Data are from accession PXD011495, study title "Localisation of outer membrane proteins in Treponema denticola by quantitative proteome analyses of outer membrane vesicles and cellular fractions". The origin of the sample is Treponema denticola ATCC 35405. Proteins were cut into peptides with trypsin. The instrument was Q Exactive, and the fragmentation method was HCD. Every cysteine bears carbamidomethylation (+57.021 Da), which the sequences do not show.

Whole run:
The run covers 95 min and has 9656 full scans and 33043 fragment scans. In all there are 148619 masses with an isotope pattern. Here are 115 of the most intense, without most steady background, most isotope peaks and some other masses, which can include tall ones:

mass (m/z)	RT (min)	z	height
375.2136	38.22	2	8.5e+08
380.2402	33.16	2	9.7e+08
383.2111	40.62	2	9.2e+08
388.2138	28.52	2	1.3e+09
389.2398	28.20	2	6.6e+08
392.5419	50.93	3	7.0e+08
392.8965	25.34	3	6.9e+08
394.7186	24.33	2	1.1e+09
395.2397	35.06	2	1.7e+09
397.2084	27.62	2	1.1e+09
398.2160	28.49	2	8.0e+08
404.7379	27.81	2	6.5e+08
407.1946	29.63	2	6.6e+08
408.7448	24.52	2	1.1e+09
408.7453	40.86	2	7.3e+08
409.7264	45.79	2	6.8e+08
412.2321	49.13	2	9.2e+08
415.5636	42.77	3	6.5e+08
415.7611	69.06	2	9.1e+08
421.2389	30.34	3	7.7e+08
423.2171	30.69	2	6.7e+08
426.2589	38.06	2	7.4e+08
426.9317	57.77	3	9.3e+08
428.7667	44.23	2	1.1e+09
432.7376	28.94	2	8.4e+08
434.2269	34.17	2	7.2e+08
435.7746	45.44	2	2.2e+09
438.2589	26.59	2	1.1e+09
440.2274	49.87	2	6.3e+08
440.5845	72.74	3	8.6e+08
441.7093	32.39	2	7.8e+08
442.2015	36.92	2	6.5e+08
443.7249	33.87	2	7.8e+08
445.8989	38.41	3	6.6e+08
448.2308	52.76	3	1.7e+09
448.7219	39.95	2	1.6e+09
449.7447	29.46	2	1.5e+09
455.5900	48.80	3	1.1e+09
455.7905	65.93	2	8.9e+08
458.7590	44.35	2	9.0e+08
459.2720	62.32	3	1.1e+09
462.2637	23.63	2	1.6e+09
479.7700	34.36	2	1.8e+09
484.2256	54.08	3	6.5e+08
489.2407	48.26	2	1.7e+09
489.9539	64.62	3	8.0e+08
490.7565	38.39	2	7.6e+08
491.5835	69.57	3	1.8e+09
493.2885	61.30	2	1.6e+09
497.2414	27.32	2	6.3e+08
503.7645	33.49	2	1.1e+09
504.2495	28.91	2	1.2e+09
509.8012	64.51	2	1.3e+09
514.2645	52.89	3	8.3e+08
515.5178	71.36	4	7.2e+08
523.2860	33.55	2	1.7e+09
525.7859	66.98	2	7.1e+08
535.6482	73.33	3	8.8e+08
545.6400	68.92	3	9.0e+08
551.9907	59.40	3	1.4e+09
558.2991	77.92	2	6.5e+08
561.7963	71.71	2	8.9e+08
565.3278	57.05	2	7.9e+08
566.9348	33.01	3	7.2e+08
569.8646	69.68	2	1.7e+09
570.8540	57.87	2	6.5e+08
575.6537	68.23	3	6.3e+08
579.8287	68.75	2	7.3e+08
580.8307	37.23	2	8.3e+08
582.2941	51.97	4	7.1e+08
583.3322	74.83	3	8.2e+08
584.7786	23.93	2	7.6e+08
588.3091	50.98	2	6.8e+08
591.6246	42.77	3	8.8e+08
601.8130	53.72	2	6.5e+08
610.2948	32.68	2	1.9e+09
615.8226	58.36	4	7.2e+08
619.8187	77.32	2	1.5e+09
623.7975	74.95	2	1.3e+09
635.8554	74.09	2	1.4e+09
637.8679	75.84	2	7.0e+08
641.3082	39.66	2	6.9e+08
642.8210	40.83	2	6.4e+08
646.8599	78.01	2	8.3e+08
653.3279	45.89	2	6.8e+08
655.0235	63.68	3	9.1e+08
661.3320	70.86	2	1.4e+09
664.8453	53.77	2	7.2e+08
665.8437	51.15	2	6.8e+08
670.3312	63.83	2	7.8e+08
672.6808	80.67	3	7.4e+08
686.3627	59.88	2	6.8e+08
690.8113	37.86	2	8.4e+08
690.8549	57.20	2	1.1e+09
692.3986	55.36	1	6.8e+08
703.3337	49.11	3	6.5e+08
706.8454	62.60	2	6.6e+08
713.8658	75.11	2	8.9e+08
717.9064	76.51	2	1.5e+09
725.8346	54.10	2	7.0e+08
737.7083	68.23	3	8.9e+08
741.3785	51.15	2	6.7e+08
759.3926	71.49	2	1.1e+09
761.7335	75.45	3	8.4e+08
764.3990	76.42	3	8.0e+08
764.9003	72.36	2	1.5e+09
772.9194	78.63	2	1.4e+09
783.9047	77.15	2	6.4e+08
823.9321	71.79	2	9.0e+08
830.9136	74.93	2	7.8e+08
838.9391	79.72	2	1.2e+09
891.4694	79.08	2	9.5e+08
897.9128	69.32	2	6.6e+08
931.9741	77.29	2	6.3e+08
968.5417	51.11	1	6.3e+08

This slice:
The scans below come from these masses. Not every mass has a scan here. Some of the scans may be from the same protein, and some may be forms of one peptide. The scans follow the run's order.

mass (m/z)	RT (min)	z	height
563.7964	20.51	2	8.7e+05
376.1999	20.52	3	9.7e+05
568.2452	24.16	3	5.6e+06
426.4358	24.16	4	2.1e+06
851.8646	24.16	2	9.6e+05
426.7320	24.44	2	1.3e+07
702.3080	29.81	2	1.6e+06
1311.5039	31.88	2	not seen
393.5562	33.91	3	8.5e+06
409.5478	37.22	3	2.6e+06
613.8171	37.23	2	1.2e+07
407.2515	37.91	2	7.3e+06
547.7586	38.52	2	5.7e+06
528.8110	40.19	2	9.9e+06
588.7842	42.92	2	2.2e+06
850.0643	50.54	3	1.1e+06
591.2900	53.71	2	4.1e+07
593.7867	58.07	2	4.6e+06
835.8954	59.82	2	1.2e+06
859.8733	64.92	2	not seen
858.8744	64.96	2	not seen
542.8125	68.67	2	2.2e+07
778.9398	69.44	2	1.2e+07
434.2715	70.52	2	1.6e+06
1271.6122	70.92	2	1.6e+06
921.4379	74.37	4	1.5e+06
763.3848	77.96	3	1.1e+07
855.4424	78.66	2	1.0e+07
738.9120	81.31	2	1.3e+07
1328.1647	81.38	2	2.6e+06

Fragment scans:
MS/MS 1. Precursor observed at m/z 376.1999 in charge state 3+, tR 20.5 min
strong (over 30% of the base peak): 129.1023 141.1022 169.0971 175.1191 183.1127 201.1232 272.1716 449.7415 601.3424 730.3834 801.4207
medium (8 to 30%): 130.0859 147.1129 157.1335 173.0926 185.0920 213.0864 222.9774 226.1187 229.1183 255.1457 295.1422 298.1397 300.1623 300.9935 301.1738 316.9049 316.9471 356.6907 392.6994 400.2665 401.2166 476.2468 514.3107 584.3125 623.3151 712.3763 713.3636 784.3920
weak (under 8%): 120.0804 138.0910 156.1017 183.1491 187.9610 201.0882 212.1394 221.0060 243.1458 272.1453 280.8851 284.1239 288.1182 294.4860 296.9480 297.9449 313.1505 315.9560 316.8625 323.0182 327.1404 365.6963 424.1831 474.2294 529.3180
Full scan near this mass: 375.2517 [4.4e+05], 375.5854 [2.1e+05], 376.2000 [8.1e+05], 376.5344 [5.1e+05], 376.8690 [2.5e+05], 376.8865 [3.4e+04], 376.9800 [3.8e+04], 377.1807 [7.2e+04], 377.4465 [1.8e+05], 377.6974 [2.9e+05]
Fragment matches: 175.1191 [y1], 272.1716 [y2], 400.2665 [y3], 514.3107 [y4], 601.3424 [y5], 301.1738 [y5^2], 730.3834 [y6], 365.6963 [y6^2], 801.4207 [y7], 401.2166 [y7^2], 449.7415 [y8^2], 300.1623 [y8^3], 229.1183 [b2], 255.1457 [y2-NH3], 584.3125 [y5-NH3], 712.3763 [y6-H2O], 713.3636 [y6-NH3], 356.6907 [y6-H2O^2], 784.3920 [y7-NH3], 392.6994 [y7-NH3^2], 201.1232 [a2], 141.1022 [internal-PA-CO], 169.0971 [internal-PA], 173.0926 [internal-AE-CO], 185.0920 [internal-DP-CO], 201.0882 [internal-AE], 213.0864 [internal-DP], 243.1458 [internal-NK], 284.1239 [internal-DPA], 288.1182 [internal-AES], 298.1397 [internal-PAE]
Assignment: LDPAESNKPR, probability 99%

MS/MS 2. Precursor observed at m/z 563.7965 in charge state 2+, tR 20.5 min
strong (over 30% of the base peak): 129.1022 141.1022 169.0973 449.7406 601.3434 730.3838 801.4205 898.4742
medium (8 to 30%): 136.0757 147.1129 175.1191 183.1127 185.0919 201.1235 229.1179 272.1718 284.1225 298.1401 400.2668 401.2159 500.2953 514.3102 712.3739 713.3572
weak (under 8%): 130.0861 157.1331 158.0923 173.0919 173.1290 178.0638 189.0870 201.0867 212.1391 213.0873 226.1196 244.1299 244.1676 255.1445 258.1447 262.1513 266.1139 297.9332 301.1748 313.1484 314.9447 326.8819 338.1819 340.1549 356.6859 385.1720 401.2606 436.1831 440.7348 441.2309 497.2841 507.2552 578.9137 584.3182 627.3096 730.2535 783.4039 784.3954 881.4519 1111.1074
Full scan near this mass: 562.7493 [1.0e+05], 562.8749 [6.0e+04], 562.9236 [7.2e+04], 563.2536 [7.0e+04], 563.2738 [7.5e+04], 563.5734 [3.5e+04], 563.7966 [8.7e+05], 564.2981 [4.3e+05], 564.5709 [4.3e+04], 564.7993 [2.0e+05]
The same neutral mass as scan 1, at another charge and at about the same time. Shared peaks include scan 1's y3, y4, y5, y5^2, y6, y7, y7^2 and y8^2.
Fragment matches: 175.1191 [y1], 272.1718 [y2], 400.2668 [y3], 514.3102 [y4], 601.3434 [y5], 301.1748 [y5^2], 730.3838 [y6], 801.4205 [y7], 401.2159 [y7^2], 898.4742 [y8], 449.7406 [y8^2], 507.2552 [y9^2], 229.1179 [b2], 158.0923 [y1-NH3], 255.1445 [y2-NH3], 497.2841 [y4-NH3], 584.3182 [y5-NH3], 712.3739 [y6-H2O], 713.3572 [y6-NH3], 783.4039 [y7-H2O], 784.3954 [y7-NH3], 881.4519 [y8-NH3], 440.7348 [y8-H2O^2], 441.2309 [y8-NH3^2], 201.1235 [a2], 141.1022 [internal-PA-CO], 169.0973 [internal-PA], 173.0919 [internal-AE-CO], 185.0919 [internal-DP-CO], 201.0867 [internal-AE], 213.0873 [internal-DP], 284.1225 [internal-DPA], 298.1401 [internal-PAE], 385.1720 [internal-PAES], 627.3096 [internal-PAESNK]
Assignment: LDPAESNKPR, probability 99%

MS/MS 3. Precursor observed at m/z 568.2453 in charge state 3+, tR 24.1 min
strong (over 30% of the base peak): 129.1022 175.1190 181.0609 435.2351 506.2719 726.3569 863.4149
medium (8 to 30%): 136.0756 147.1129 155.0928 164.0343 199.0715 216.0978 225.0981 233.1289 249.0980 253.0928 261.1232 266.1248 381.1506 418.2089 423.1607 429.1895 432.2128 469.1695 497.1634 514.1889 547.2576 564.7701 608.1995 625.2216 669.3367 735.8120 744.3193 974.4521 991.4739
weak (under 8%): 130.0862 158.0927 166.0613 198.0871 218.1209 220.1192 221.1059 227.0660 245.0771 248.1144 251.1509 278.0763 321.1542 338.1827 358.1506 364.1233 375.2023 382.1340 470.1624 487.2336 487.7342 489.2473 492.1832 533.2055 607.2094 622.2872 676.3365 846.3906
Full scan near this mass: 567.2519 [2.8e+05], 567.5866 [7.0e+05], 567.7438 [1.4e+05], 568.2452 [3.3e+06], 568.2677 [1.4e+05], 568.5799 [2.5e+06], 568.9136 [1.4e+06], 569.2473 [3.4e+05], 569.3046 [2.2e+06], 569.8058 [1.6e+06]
Fragment matches: 175.1190 [y1], 338.1827 [y2], 435.2351 [y3], 218.1209 [y3^2], 506.2719 [y4], 669.3367 [y5], 726.3569 [y6], 863.4149 [y7], 432.2128 [y7^2], 991.4739 [y8], 564.7701 [y9^2], 622.2872 [y10^2], 744.3193 [y12^2], 216.0978 [b2], 158.0927 [y1-NH3], 321.1542 [y2-NH3], 418.2089 [y3-NH3], 489.2473 [y4-NH3], 846.3906 [y7-NH3], 974.4521 [y8-NH3], 735.8120 [y12-NH3^2], 198.0871 [b2-H2O], 199.0715 [b2-NH3], 225.0981 [internal-DH-CO], 227.0660 [internal-DE-H2O], 233.1289 [internal-PY-CO], 245.0771 [internal-DE], 253.0928 [internal-DH], 261.1232 [internal-PY], 266.1248 [internal-HQ], 358.1506 [internal-HGY], 364.1233 [internal-EDH-H2O], 381.1506 [internal-DHQ], 382.1340 [internal-EDH], 429.1895 [internal-HGYA], 497.1634 [internal-DEDH], 136.0756 [imm(Y)]
Assignment: SQDEDHQHGYAPYR, probability 99%

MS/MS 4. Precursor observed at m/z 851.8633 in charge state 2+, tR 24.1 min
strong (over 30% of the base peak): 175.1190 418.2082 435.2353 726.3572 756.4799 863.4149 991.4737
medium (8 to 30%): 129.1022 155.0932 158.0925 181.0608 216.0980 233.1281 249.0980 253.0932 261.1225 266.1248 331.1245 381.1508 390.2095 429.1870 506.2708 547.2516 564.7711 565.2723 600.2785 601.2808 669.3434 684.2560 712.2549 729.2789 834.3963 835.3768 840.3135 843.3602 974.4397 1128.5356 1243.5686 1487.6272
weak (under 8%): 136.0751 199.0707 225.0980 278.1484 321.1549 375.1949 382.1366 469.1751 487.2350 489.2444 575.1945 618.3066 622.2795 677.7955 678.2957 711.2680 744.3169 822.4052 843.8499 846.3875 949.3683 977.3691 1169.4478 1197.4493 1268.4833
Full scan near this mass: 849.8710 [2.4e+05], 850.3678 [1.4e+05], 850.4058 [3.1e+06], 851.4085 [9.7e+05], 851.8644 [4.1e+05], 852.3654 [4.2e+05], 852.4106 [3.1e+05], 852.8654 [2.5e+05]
The same neutral mass as scan 3, in a different charge state and at about the same time. Recurring here: that scan's y4, y5, y6, y7, y8, y9^2, y10^2 and y12^2.
Fragment matches: 175.1190 [y1], 435.2353 [y3], 506.2708 [y4], 669.3434 [y5], 726.3572 [y6], 863.4149 [y7], 991.4737 [y8], 1128.5356 [y9], 564.7711 [y9^2], 1243.5686 [y10], 622.2795 [y10^2], 1487.6272 [y12], 744.3169 [y12^2], 216.0980 [b2], 331.1245 [b3], 575.1945 [b5], 712.2549 [b6], 840.3135 [b7], 977.3691 [b8], 1197.4493 [b10], 1268.4833 [b11], 158.0925 [y1-NH3], 321.1549 [y2-NH3], 418.2082 [y3-NH3], 489.2444 [y4-NH3], 846.3875 [y7-NH3], 974.4397 [y8-NH3], 677.7955 [y11-H2O^2], 678.2957 [y11-NH3^2], 199.0707 [b2-NH3], 684.2560 [a6], 843.3602 [p-NH3^2], 225.0980 [internal-DH-CO], 233.1281 [internal-PY-CO], 253.0932 [internal-DH], 261.1225 [internal-PY], 266.1248 [internal-HQ], 381.1508 [internal-DHQ], 382.1366 [internal-EDH], 429.1870 [internal-HGYA], 136.0751 [imm(Y)], 565.2723 [y9^2 isotope]
Assignment: SQDEDHQHGYAPYR, probability 99%

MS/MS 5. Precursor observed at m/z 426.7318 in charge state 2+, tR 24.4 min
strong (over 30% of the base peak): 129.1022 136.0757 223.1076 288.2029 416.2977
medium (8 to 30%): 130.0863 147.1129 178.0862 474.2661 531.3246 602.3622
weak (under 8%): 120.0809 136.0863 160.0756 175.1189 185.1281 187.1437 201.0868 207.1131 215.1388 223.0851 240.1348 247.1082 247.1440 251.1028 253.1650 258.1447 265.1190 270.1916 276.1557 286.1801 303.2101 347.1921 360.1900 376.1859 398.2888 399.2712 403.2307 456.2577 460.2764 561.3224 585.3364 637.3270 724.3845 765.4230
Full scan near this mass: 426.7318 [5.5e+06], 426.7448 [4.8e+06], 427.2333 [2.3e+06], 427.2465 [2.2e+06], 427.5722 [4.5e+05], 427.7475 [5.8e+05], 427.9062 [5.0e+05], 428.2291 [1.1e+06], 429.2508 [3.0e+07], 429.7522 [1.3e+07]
Fragment matches: 147.1129 [y1], 303.2101 [y2], 416.2977 [y3], 531.3246 [y4], 602.3622 [y5], 765.4230 [y6], 251.1028 [b2], 129.1022 [y1-H2O], 130.0863 [y1-NH3], 398.2888 [y3-H2O], 399.2712 [y3-NH3], 585.3364 [y5-NH3], 223.1076 [a2], 270.1916 [internal-LR], 456.2577 [internal-ADLR], 136.0757 [imm(Y)]
Assignment: SYADLRK, probability 99%

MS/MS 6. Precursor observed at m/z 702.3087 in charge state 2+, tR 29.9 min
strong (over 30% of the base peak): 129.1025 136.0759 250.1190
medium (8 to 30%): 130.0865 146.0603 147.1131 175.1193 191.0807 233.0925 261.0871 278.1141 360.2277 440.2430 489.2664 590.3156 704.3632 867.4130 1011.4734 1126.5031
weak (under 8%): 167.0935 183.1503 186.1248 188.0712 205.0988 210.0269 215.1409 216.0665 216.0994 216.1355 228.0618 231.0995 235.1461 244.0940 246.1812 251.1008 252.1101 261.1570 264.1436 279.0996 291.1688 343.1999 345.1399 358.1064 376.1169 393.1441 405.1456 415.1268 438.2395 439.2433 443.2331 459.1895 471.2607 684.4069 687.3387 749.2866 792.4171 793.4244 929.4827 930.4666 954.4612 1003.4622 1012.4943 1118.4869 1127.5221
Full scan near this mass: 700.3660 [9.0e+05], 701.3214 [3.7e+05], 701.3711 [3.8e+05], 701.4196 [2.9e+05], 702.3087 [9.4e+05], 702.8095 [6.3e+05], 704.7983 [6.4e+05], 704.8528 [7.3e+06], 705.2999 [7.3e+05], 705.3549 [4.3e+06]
Fragment matches: 147.1131 [y1], 246.1812 [y2], 360.2277 [y3], 489.2664 [y4], 590.3156 [y5], 704.3632 [y6], 867.4130 [y7], 954.4612 [y8], 1011.4734 [y9], 1126.5031 [y10], 278.1141 [b2], 393.1441 [b3], 129.1025 [y1-H2O], 130.0865 [y1-NH3], 343.1999 [y3-NH3], 471.2607 [y4-H2O], 687.3387 [y6-NH3], 261.0871 [b2-NH3], 376.1169 [b3-NH3], 250.1190 [a2], 216.0994 [internal-NT], 231.0995 [internal-TE], 233.0925 [internal-SY-H2O], 244.0940 [internal-EN], 251.1008 [internal-SY], 279.0996 [internal-YD], 345.1399 [internal-NTE], 136.0759 [imm(Y)]
Assignment: NYDGSYNTENVK, probability 99%

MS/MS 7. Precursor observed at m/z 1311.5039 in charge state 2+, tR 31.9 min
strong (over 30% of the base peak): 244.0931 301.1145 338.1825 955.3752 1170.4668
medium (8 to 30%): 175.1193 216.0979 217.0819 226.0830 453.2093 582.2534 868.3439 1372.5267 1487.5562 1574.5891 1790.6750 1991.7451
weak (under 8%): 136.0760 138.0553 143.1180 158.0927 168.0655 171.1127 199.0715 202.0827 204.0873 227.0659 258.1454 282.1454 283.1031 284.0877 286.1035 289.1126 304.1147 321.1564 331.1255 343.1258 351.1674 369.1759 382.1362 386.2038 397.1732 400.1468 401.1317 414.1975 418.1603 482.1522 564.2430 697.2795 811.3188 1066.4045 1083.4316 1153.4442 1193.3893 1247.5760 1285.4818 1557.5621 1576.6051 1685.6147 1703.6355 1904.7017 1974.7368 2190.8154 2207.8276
Fragment matches: 175.1193 [y1], 338.1825 [y2], 453.2093 [y3], 582.2534 [y4], 697.2795 [y5], 811.3188 [y6], 868.3439 [y7], 955.3752 [y8], 1083.4316 [y9], 1170.4668 [y10], 1372.5267 [y12], 1487.5562 [y13], 1574.5891 [y14], 1703.6355 [y15], 1790.6750 [y16], 1904.7017 [y17], 1991.7451 [y18], 2207.8276 [y20], 244.0931 [b2], 301.1145 [b3], 414.1975 [b4], 158.0927 [y1-NH3], 321.1564 [y2-NH3], 564.2430 [y4-H2O], 1066.4045 [y9-NH3], 1153.4442 [y10-NH3], 1557.5621 [y14-NH3], 1685.6147 [y15-H2O], 226.0830 [b2-H2O], 227.0659 [b2-NH3], 283.1031 [b3-H2O], 284.0877 [b3-NH3], 397.1732 [b4-NH3], 216.0979 [a2], 386.2038 [a4], 143.1180 [internal-GI-CO], 171.1127 [internal-GI], 199.0715 [internal-SE-H2O], 202.0827 [internal-SN], 217.0819 [internal-SE], 258.1454 [internal-GIS], 286.1035 [internal-SES-H2O], 289.1126 [internal-SNS], 304.1147 [internal-SES], 331.1255 [internal-ESN], 418.1603 [internal-SESN], 136.0760 [imm(Y)]
Assignment: NEGISESNSESDSDSQSGNDEDYR selected as M+1, probability 99%

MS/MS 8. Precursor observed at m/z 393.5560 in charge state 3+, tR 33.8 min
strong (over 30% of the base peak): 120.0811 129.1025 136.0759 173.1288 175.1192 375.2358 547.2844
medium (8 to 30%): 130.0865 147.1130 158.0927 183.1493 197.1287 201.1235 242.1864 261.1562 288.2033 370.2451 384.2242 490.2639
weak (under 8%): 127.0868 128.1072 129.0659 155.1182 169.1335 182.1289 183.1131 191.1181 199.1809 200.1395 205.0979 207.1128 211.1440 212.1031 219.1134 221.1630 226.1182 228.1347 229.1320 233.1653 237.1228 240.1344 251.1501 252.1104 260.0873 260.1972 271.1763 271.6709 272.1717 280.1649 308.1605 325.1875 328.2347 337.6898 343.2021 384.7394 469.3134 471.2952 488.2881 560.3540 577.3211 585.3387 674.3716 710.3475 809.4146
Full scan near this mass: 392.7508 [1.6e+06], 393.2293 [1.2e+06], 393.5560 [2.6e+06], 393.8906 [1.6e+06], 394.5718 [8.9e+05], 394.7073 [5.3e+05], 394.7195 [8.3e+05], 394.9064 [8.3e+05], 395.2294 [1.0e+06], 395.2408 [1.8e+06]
Fragment matches: 175.1192 [y1], 288.2033 [y2], 375.2358 [y3], 490.2639 [y4], 547.2844 [y5], 710.3475 [y6], 809.4146 [y7], 242.1864 [b2], 370.2451 [b3], 469.3134 [b4], 158.0927 [y1-NH3], 271.1763 [y2-NH3], 237.1228 [y4-NH3^2], 260.0873 [internal-GDS], 136.0759 [imm(Y)]
Assignment: LKQVYGDSLR, probability 99%

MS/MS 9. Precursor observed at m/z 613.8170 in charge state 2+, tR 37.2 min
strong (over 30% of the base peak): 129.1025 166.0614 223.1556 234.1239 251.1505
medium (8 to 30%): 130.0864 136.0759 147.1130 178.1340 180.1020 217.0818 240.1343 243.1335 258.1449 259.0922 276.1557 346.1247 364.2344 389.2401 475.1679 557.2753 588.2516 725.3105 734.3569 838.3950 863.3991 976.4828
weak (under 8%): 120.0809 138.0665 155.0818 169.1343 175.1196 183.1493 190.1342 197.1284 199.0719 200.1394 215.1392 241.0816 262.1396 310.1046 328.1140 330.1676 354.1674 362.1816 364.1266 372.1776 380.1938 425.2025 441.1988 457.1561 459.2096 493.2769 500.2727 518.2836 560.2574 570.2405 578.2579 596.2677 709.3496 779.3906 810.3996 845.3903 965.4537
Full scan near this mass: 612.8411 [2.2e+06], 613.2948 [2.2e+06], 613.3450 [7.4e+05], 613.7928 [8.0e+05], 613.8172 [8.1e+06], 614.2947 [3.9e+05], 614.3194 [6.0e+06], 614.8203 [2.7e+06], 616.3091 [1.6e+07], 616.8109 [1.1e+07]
Fragment matches: 147.1130 [y1], 276.1557 [y2], 389.2401 [y3], 518.2836 [y4], 734.3569 [y6], 863.3991 [y7], 976.4828 [y8], 557.2753 [y9^2], 251.1505 [b2], 364.2344 [b3], 493.2769 [b4], 709.3496 [b6], 838.3950 [b7], 129.1025 [y1-H2O], 130.0864 [y1-NH3], 258.1449 [y2-H2O], 500.2727 [y4-H2O], 845.3903 [y7-H2O], 223.1556 [a2], 810.3996 [a7], 199.0719 [internal-ES-H2O], 215.1392 [internal-IE-CO], 217.0818 [internal-ES], 241.0816 [internal-EE-H2O], 243.1335 [internal-IE], 259.0922 [internal-EE], 328.1140 [internal-ESE-H2O], 330.1676 [internal-IES], 346.1247 [internal-ESE], 354.1674 [internal-EEI-H2O], 362.1816 [internal-HIE-H2O], 372.1776 [internal-EEI], 380.1938 [internal-HIE], 459.2096 [internal-IESE], 475.1679 [internal-ESEE]
Assignment: IHIESEEIEK, probability 99%

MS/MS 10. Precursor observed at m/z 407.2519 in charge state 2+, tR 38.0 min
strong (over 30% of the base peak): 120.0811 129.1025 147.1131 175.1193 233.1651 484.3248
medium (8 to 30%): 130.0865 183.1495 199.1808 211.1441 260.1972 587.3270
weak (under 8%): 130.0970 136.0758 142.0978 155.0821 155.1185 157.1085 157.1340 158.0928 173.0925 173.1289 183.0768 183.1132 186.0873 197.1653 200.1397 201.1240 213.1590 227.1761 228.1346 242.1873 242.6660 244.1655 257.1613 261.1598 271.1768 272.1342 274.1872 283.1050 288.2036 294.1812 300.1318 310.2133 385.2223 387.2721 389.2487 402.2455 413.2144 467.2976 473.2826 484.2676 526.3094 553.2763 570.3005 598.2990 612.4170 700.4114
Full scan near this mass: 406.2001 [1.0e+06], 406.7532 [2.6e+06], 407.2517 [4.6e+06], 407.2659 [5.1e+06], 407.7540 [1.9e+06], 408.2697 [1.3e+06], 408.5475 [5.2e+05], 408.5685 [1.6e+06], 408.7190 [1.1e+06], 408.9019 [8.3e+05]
Fragment matches: 175.1193 [y1], 288.2036 [y2], 402.2455 [y3], 473.2826 [y4], 587.3270 [y5], 700.4114 [y6], 227.1761 [b2], 157.1085 [y1-H2O], 158.0928 [y1-NH3], 271.1768 [y2-NH3], 385.2223 [y3-NH3], 570.3005 [y5-NH3], 199.1808 [a2]
Assignment: LINANLR, probability 99%

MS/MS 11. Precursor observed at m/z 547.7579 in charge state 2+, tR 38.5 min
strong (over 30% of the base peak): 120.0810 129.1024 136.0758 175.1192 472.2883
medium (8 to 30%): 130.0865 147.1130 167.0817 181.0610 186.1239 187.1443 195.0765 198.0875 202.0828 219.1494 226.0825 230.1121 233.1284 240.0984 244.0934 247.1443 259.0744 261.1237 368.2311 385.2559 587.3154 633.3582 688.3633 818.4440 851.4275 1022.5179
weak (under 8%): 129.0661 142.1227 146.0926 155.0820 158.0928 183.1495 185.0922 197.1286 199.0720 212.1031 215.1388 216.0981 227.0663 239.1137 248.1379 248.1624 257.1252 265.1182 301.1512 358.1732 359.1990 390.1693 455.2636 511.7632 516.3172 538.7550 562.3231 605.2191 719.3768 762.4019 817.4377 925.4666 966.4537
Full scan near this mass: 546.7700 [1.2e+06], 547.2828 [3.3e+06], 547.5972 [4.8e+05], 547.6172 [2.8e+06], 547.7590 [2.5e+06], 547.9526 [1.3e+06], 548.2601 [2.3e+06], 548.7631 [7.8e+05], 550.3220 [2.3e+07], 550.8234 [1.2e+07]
Fragment matches: 175.1192 [y1], 385.2559 [y3], 472.2883 [y4], 587.3154 [y5], 688.3633 [y6], 851.4275 [y7], 966.4537 [y8], 244.0934 [b2], 158.0928 [y1-NH3], 368.2311 [y3-NH3], 455.2636 [y4-NH3], 226.0825 [b2-H2O], 227.0663 [b2-NH3], 605.2191 [b5-H2O], 216.0981 [a2], 538.7550 [p-H2O^2], 167.0817 [internal-SP-H2O], 185.0922 [internal-SP], 265.1182 [internal-YT], 136.0758 [imm(Y)]
Assignment: QDYTDSPLR, probability 99%
Probable co-eluting peptide: ITQQFPYEAGKETK, charge 3, m/z 547.28; its peaks: 147.1130 [y1], 215.1388 [b2], 248.1624 [y2], 562.3231 [y5], 633.3582 [y6], 762.4019 [y7], 925.4666 [y8], 1022.5179 [y9]

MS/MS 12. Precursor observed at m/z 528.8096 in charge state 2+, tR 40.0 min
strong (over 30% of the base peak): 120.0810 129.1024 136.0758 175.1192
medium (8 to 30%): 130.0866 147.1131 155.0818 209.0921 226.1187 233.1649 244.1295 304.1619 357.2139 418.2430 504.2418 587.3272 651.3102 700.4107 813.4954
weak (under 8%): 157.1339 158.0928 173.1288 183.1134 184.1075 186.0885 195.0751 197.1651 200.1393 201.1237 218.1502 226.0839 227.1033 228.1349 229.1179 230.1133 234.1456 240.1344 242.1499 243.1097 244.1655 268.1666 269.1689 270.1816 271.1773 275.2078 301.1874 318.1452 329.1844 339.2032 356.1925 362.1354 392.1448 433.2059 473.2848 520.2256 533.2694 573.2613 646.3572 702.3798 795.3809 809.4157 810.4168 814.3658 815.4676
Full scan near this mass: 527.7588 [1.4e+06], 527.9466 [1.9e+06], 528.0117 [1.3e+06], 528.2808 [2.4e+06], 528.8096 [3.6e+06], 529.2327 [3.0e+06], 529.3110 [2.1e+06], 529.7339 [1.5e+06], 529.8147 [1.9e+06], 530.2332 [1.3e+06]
Compared with scan 10, this peptide measures about 243.12 Da heavier. Recurring here: that scan's y1, y4, y5 and y6.
Fragment matches: 175.1192 [y1], 473.2848 [y4], 587.3272 [y5], 700.4107 [y6], 813.4954 [y7], 244.1295 [b2], 357.2139 [b3], 158.0928 [y1-NH3], 271.1773 [y2-NH3], 226.1187 [b2-H2O], 227.1033 [b2-NH3], 339.2032 [b3-H2O]
Assignment: DKLINANLR, probability 75%

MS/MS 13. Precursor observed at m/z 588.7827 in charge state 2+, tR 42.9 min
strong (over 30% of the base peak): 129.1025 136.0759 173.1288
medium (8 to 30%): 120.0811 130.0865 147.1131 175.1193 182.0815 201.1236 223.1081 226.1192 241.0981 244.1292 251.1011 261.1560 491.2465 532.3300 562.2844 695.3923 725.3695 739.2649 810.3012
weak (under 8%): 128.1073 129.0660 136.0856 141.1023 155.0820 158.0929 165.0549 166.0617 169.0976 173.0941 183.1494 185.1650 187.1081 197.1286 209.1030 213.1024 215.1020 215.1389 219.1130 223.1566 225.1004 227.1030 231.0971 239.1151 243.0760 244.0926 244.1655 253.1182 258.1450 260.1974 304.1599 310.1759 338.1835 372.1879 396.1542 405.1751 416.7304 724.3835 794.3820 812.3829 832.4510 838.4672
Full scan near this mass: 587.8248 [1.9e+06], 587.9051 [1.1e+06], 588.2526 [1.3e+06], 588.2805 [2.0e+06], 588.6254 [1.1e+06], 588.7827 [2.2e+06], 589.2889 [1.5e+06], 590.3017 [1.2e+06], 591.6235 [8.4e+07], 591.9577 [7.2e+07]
Fragment matches: 147.1131 [y1], 261.1560 [y2], 491.2465 [y4], 562.2844 [y5], 812.3829 [y7], 201.1236 [b2], 129.1025 [y1-H2O], 130.0865 [y1-NH3], 244.1292 [y2-NH3], 372.1879 [y3-H2O], 173.1288 [a2], 155.0820 [internal-AT-H2O], 173.0941 [internal-AT], 223.1081 [internal-YS-CO], 231.0971 [internal-TE], 244.0926 [internal-EN], 251.1011 [internal-YS], 136.0759 [imm(Y)]
Assignment: SLYSYATENK selected as M+1, probability 99%

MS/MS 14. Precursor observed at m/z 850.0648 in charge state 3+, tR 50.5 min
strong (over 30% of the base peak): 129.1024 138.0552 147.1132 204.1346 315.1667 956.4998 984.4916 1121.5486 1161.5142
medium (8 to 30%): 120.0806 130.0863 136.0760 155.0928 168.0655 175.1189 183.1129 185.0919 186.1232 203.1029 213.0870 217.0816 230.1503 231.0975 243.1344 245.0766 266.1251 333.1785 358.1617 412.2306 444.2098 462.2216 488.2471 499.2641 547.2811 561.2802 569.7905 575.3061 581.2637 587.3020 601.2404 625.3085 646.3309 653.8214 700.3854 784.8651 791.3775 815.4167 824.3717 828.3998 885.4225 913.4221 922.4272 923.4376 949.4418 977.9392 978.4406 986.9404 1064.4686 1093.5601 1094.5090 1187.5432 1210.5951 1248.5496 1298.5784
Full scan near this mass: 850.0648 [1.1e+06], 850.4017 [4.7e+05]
Fragment matches: 147.1132 [y1], 412.2306 [y3], 499.2641 [y4], 646.3309 [y5], 949.4418 [y8], 1064.4686 [y9], 1161.5142 [y10], 581.2637 [y10^2], 1248.5496 [y11], 230.1503 [b2], 587.3020 [b5], 700.3854 [b6], 815.4167 [b7], 1187.5432 [b10], 129.1024 [y1-H2O], 130.0863 [y1-NH3], 315.1667 [internal-NIS], 358.1617 [internal-DEI], 444.2098 [internal-ENIS], 120.0806 [imm(F)]
Assignment: TKDEIIDEENISPDSSEFSHQK, probability 99%
Probable co-eluting peptide: TETRPGWGVHQGFDTSSELEEGK, charge 3, m/z 849.73; its peaks: 204.1346 [y2], 231.0975 [b2], 333.1785 [y3], 462.2216 [y4], 488.2471 [b4], 575.3061 [y5], 791.3775 [y7], 828.3998 [b7], 885.4225 [b8], 984.4916 [b9], 1121.5486 [b10], 1298.5784 [y12]

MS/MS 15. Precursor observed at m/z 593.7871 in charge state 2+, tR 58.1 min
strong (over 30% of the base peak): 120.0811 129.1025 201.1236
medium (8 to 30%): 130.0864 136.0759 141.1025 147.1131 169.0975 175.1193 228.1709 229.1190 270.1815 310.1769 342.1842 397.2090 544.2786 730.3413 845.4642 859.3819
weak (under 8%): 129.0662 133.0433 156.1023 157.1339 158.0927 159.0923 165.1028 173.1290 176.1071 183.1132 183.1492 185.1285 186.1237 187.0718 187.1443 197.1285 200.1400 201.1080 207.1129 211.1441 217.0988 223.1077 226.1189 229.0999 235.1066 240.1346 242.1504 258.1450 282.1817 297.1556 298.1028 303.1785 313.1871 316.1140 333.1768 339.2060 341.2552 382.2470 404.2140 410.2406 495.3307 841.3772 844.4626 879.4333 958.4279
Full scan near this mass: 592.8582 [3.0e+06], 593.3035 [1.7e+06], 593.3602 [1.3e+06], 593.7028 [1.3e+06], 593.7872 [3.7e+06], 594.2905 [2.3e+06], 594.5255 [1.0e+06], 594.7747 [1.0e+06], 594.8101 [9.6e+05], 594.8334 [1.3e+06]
Fragment matches: 147.1131 [y1], 310.1769 [y2], 397.2090 [y3], 544.2786 [y4], 730.3413 [y6], 859.3819 [y7], 229.1190 [b2], 129.1025 [y1-H2O], 130.0864 [y1-NH3], 841.3772 [y7-H2O], 201.1236 [a2], 187.0718 [internal-EG], 207.1129 [internal-FS-CO], 217.0988 [internal-FS-H2O], 235.1066 [internal-FS], 298.1028 [internal-EGE-H2O], 316.1140 [internal-EGE], 120.0811 [imm(F)], 136.0759 [imm(Y)]
Assignment: DIVEGEFSYK, probability 95%

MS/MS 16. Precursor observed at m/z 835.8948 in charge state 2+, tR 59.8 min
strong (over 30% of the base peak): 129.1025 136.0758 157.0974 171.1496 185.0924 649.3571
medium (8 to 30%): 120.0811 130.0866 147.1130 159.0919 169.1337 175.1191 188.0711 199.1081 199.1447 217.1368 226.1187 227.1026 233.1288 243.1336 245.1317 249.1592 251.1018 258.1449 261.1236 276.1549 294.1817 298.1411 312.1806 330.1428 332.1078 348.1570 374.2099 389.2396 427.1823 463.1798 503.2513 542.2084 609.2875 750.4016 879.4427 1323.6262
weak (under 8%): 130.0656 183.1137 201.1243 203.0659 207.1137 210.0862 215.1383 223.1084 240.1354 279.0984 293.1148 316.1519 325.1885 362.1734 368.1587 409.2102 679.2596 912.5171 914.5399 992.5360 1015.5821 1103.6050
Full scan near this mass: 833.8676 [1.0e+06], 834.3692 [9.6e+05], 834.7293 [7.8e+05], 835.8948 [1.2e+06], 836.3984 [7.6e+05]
Fragment matches: 147.1130 [y1], 276.1549 [y2], 389.2396 [y3], 649.3571 [y5], 750.4016 [y6], 879.4427 [y7], 992.5360 [y8], 1323.6262 [y11], 185.0924 [b2], 348.1570 [b3], 679.2596 [b6], 129.1025 [y1-H2O], 130.0866 [y1-NH3], 258.1449 [y2-H2O], 330.1428 [b3-H2O], 157.0974 [a2], 332.1078 [internal-SDE], 362.1734 [internal-TPY], 374.2099 [internal-PYI], 463.1798 [internal-PYSD], 503.2513 [internal-PYIE], 136.0758 [imm(Y)]
Assignment: SPYSDEIETPYIEK, probability 99%

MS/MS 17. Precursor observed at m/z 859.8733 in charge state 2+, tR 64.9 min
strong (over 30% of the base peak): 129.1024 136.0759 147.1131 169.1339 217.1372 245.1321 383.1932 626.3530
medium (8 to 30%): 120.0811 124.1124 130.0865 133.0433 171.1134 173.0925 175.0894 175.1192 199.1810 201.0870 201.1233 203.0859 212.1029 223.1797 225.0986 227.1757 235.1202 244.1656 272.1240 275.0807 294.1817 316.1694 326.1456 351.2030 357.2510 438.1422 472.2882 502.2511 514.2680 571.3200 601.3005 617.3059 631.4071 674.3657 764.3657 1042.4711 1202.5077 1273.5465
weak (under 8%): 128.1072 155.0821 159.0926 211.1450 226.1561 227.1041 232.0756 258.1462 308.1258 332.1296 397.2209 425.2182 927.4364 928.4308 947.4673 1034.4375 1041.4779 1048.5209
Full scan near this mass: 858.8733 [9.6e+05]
Fragment matches: 147.1131 [y1], 294.1817 [y2], 351.2030 [y3], 514.2680 [y4], 601.3005 [y5], 764.3657 [y6], 927.4364 [y7], 1041.4779 [y8], 245.1321 [b2], 316.1694 [b3], 129.1024 [y1-H2O], 130.0865 [y1-NH3], 217.1372 [a2], 272.1240 [internal-AEA], 308.1258 [internal-SYG], 332.1296 [internal-MAE], 438.1422 [internal-CNY], 120.0811 [imm(F)], 133.0433 [imm(C(cam))], 136.0759 [imm(Y)]
Assignment: LMAEACNYYSYGFK selected as M+2, probability 75% or LMAEACN[Deamidated]YYSYGFK selected as M+1, probability 15%

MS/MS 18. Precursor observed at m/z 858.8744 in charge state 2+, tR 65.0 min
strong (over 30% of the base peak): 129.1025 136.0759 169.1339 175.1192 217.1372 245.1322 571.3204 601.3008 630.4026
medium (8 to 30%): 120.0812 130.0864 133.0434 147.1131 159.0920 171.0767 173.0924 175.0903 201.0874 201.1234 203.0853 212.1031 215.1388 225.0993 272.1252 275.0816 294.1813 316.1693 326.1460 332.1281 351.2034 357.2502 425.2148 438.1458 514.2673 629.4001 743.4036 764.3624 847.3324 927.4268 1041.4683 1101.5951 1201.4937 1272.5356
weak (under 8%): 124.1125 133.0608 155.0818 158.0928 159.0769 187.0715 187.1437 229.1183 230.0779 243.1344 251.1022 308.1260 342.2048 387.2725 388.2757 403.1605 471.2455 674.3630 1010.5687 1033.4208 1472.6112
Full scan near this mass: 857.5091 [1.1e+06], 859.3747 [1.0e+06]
Fragment matches: 147.1131 [y1], 294.1813 [y2], 351.2034 [y3], 514.2673 [y4], 601.3008 [y5], 764.3624 [y6], 927.4268 [y7], 1041.4683 [y8], 1201.4937 [y9], 1272.5356 [y10], 1472.6112 [y12], 245.1322 [b2], 316.1693 [b3], 129.1025 [y1-H2O], 130.0864 [y1-NH3], 217.1372 [a2], 272.1252 [internal-AEA], 308.1260 [internal-SYG], 332.1281 [internal-MAE], 438.1458 [internal-CNY], 120.0812 [imm(F)], 133.0434 [imm(C(cam))], 136.0759 [imm(Y)]
Assignment: LMAEACNYYSYGFK, probability 99%

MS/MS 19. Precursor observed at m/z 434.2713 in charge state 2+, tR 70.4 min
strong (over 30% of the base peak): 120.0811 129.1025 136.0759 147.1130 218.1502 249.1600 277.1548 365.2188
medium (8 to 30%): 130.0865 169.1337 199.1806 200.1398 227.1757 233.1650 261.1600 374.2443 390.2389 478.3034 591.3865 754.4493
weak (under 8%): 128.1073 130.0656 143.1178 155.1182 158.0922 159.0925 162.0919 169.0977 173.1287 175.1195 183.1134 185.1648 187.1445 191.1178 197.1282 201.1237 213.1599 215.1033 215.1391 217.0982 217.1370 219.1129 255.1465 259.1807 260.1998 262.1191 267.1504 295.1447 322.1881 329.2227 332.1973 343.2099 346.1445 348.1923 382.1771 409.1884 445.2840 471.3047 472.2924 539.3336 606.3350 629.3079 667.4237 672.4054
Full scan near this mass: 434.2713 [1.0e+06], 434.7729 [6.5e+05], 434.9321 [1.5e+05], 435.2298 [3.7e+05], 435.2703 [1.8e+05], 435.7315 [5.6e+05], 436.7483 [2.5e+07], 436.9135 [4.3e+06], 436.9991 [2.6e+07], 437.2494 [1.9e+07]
Fragment matches: 147.1130 [y1], 218.1502 [y2], 365.2188 [y3], 478.3034 [y4], 591.3865 [y5], 754.4493 [y6], 277.1548 [b2], 390.2389 [b3], 129.1025 [y1-H2O], 130.0865 [y1-NH3], 200.1398 [y2-H2O], 201.1237 [y2-NH3], 348.1923 [y3-NH3], 249.1600 [a2], 191.1178 [internal-FA-CO], 199.1806 [internal-IL-CO], 219.1129 [internal-FA], 227.1757 [internal-IL], 233.1650 [internal-LF-CO], 261.1600 [internal-LF], 332.1973 [internal-LFA], 374.2443 [internal-ILF], 445.2840 [internal-ILFA], 120.0811 [imm(F)], 136.0759 [imm(Y)]
Assignment: IYILFAK, probability 98%

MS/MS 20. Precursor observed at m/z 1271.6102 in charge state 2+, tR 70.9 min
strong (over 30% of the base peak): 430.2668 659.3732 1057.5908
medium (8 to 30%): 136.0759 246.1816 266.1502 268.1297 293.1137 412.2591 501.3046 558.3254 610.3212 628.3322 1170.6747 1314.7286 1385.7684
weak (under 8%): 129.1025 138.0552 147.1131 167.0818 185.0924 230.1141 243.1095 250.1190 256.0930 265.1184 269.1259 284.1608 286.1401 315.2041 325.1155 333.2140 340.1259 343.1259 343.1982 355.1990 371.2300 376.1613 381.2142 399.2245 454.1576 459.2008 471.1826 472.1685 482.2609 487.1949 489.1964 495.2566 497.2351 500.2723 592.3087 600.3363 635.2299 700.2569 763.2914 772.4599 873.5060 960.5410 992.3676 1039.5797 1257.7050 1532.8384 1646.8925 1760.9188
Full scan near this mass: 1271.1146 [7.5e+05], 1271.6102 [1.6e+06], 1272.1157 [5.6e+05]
Fragment matches: 147.1131 [y1], 246.1816 [y2], 333.2140 [y3], 430.2668 [y4], 501.3046 [y5], 558.3254 [y6], 659.3732 [y7], 772.4599 [y8], 873.5060 [y9], 960.5410 [y10], 1057.5908 [y11], 1170.6747 [y12], 1257.7050 [y13], 1314.7286 [y14], 1385.7684 [y15], 1532.8384 [y16], 1646.8925 [y17], 1760.9188 [y18], 293.1137 [b2], 129.1025 [y1-H2O], 315.2041 [y3-H2O], 412.2591 [y4-H2O], 1039.5797 [y11-H2O], 635.2299 [b6-H2O], 763.2914 [b7-H2O], 992.3676 [b9-NH3], 265.1184 [a2], 167.0818 [internal-PS-H2O], 185.0924 [internal-PS], 230.1141 [internal-TQ], 243.1095 [internal-QN], 266.1502 [internal-PSV-H2O], 268.1297 [internal-PST-H2O], 284.1608 [internal-PSV], 286.1401 [internal-PST], 343.1982 [internal-ITGA], 355.1990 [internal-GSLP], 376.1613 [internal-NNF], 399.2245 [internal-LPST], 500.2723 [internal-PSTIT], 136.0759 [imm(Y)]
Assignment: YESDGTQNNFAGSLPSTITGAPSVK selected as M+1, probability 99%

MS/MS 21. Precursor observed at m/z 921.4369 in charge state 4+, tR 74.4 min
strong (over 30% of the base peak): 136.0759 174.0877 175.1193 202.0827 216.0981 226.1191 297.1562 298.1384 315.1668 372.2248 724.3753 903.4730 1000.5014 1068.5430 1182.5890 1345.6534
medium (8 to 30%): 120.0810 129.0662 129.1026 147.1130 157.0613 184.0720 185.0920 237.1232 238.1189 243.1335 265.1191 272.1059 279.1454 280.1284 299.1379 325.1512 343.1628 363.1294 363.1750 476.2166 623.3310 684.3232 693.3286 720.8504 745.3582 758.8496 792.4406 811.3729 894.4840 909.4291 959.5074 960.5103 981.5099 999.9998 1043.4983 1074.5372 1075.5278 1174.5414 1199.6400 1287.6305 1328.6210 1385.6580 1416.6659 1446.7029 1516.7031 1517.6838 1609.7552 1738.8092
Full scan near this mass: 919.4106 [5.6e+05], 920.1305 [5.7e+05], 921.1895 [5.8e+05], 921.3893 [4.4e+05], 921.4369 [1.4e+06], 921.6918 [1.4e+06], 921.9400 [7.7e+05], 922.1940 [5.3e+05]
Fragment matches: 147.1130 [y1], 372.2248 [y3], 623.3310 [y5], 724.3753 [y6], 894.4840 [y8], 981.5099 [y9], 1068.5430 [y10], 1182.5890 [y11], 1345.6534 [y12], 1446.7029 [y13], 1609.7552 [y14], 1738.8092 [y15], 202.0827 [b2], 315.1668 [b3], 1385.6580 [b13], 693.3286 [b13^2], 129.1026 [y1-H2O], 1328.6210 [y12-NH3], 184.0720 [b2-H2O], 297.1562 [b3-H2O], 298.1384 [b3-NH3], 684.3232 [b13-H2O^2], 174.0877 [a2], 185.0920 [internal-PS], 216.0981 [internal-TN], 226.1191 [internal-PQ], 237.1232 [internal-YT-CO], 243.1335 [internal-IE], 265.1191 [internal-YT], 343.1628 [internal-PSGT], 136.0759 [imm(Y)]
Assignment: NSLPSGTPPAHYYSLGGMIEYTYNSSGITNHPQK selected as M+1, probability 90%

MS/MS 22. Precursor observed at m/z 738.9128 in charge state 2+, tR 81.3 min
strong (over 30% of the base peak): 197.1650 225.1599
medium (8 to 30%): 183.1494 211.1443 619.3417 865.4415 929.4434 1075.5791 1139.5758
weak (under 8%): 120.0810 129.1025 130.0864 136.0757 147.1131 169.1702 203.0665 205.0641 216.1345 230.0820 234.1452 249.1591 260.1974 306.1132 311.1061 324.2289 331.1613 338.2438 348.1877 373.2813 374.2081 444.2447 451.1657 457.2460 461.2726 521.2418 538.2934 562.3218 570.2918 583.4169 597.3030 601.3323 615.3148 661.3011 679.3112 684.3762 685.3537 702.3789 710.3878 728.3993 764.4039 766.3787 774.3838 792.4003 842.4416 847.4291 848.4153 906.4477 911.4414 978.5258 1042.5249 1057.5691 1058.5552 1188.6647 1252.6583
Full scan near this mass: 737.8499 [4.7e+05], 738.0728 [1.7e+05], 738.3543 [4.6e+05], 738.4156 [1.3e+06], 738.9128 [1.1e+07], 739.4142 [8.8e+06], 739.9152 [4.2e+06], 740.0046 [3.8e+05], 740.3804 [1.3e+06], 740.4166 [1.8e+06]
Fragment matches: 147.1131 [y1], 260.1974 [y2], 373.2813 [y3], 583.4169 [y5], 203.0665 [b2], 129.1025 [y1-H2O], 130.0864 [y1-NH3], 120.0810 [imm(F)]
Assignment: SDLGFEMIPILLK selected as M+1, probability 50%

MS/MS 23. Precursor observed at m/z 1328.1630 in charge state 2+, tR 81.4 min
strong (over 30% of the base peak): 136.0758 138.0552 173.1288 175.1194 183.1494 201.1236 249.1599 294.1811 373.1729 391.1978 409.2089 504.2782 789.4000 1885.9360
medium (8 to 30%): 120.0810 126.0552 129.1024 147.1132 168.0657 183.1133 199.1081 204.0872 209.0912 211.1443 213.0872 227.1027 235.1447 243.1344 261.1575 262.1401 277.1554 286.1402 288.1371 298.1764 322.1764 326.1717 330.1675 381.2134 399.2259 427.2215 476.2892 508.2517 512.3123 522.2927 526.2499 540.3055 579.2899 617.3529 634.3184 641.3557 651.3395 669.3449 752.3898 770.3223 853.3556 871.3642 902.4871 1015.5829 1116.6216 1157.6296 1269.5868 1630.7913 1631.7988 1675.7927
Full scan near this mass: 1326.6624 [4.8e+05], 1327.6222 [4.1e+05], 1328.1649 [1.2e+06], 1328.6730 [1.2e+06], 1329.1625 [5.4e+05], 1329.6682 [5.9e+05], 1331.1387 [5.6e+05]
Fragment matches: 147.1132 [y1], 262.1401 [y2], 617.3529 [y5], 789.4000 [y7], 902.4871 [y8], 1015.5829 [y9], 1116.6216 [y10], 1675.7927 [y15], 1885.9360 [y17], 227.1027 [b2], 427.2215 [b4], 540.3055 [b5], 669.3449 [b6], 129.1024 [y1-H2O], 373.1729 [y3-H2O], 209.0912 [b2-H2O], 322.1764 [b3-H2O], 409.2089 [b4-H2O], 522.2927 [b5-H2O], 651.3395 [b6-H2O], 752.3898 [b7-H2O], 199.1081 [a2], 399.2259 [a4], 512.3123 [a5], 641.3557 [a6], 286.1402 [internal-LGD], 298.1764 [internal-PIS], 330.1675 [internal-SLE], 526.2499 [internal-PIGEE]
Assignment: EPISLETPIGEEEDTLLGDLIEDK, probability 99%

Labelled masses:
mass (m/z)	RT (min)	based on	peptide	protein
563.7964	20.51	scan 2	LDPAESNKPR	rpoD
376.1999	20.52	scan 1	LDPAESNKPR	rpoD
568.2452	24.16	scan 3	SQDEDHQHGYAPYR	Surface antigen, putative (Q73M73)
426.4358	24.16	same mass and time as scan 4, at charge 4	SQDEDHQHGYAPYR	Surface antigen, putative (Q73M73)
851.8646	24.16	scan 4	SQDEDHQHGYAPYR	Surface antigen, putative (Q73M73)
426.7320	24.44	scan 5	SYADLRK	rpoD
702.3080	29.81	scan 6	NYDGSYNTENVK	Surface antigen, putative (Q73M73)
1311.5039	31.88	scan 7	NEGISESNSESDSDSQSGNDEDYR selected as M+1	rpoD
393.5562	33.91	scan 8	LKQVYGDSLR	rpoD
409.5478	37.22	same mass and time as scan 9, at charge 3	IHIESEEIEK	rpoD
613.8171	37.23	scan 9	IHIESEEIEK	rpoD
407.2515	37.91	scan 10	LINANLR	rpoD
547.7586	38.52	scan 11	QDYTDSPLR	Surface antigen, putative (Q73M73)
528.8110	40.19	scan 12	DKLINANLR (uncertain)	rpoD, if the peptide is right
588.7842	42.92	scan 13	SLYSYATENK selected as M+1	Surface antigen, putative (Q73M73)
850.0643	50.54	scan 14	TKDEIIDEENISPDSSEFSHQK	engA
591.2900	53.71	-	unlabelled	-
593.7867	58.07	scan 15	DIVEGEFSYK	engA
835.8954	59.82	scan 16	SPYSDEIETPYIEK	rpoD
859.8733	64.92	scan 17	LMAEACNYYSYGFK selected as M+2 (uncertain)	engA
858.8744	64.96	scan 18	LMAEACNYYSYGFK	engA
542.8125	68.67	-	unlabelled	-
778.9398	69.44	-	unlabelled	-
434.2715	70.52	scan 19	IYILFAK	Surface antigen, putative (Q73M73)
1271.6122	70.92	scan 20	YESDGTQNNFAGSLPSTITGAPSVK selected as M+1	Surface antigen, putative (Q73M73)
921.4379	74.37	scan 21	NSLPSGTPPAHYYSLGGMIEYTYNSSGITNHPQK selected as M+1	Surface antigen, putative (Q73M73)
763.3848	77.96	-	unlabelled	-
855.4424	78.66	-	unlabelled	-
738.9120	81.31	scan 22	SDLGFEMIPILLK selected as M+1 (only a guess)	engA, if the peptide is right
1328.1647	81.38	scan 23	EPISLETPIGEEEDTLLGDLIEDK	rpoD

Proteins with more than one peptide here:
- Scans 1, 2, 5, 7, 8, 9, 10, 16 and 23: 8 peptides of RNA polymerase sigma factor RpoD (rpoD, Q73N10). These scans cover residues 58-81, 96-109, 190-199, 212-221, 266-275, 305-311, 385-391 and 509-532 of its 619 residues. Scan 12 may belong here too.
- Scans 3, 4, 6, 11, 13, 19, 20 and 21: 7 peptides of Surface antigen, putative (TDE_1636, Q73M73). These scans cover residues 184-208, 319-359, 428-437, 530-541, 629-637 and 732-745 of its 812 residues.
- Scans 14, 15, 17 and 18: 3 peptides of GTPase Der (engA, Q73RK5). These scans cover residues 4-25, 158-171 and 245-254 of its 476 residues. Scan 22 may belong here too.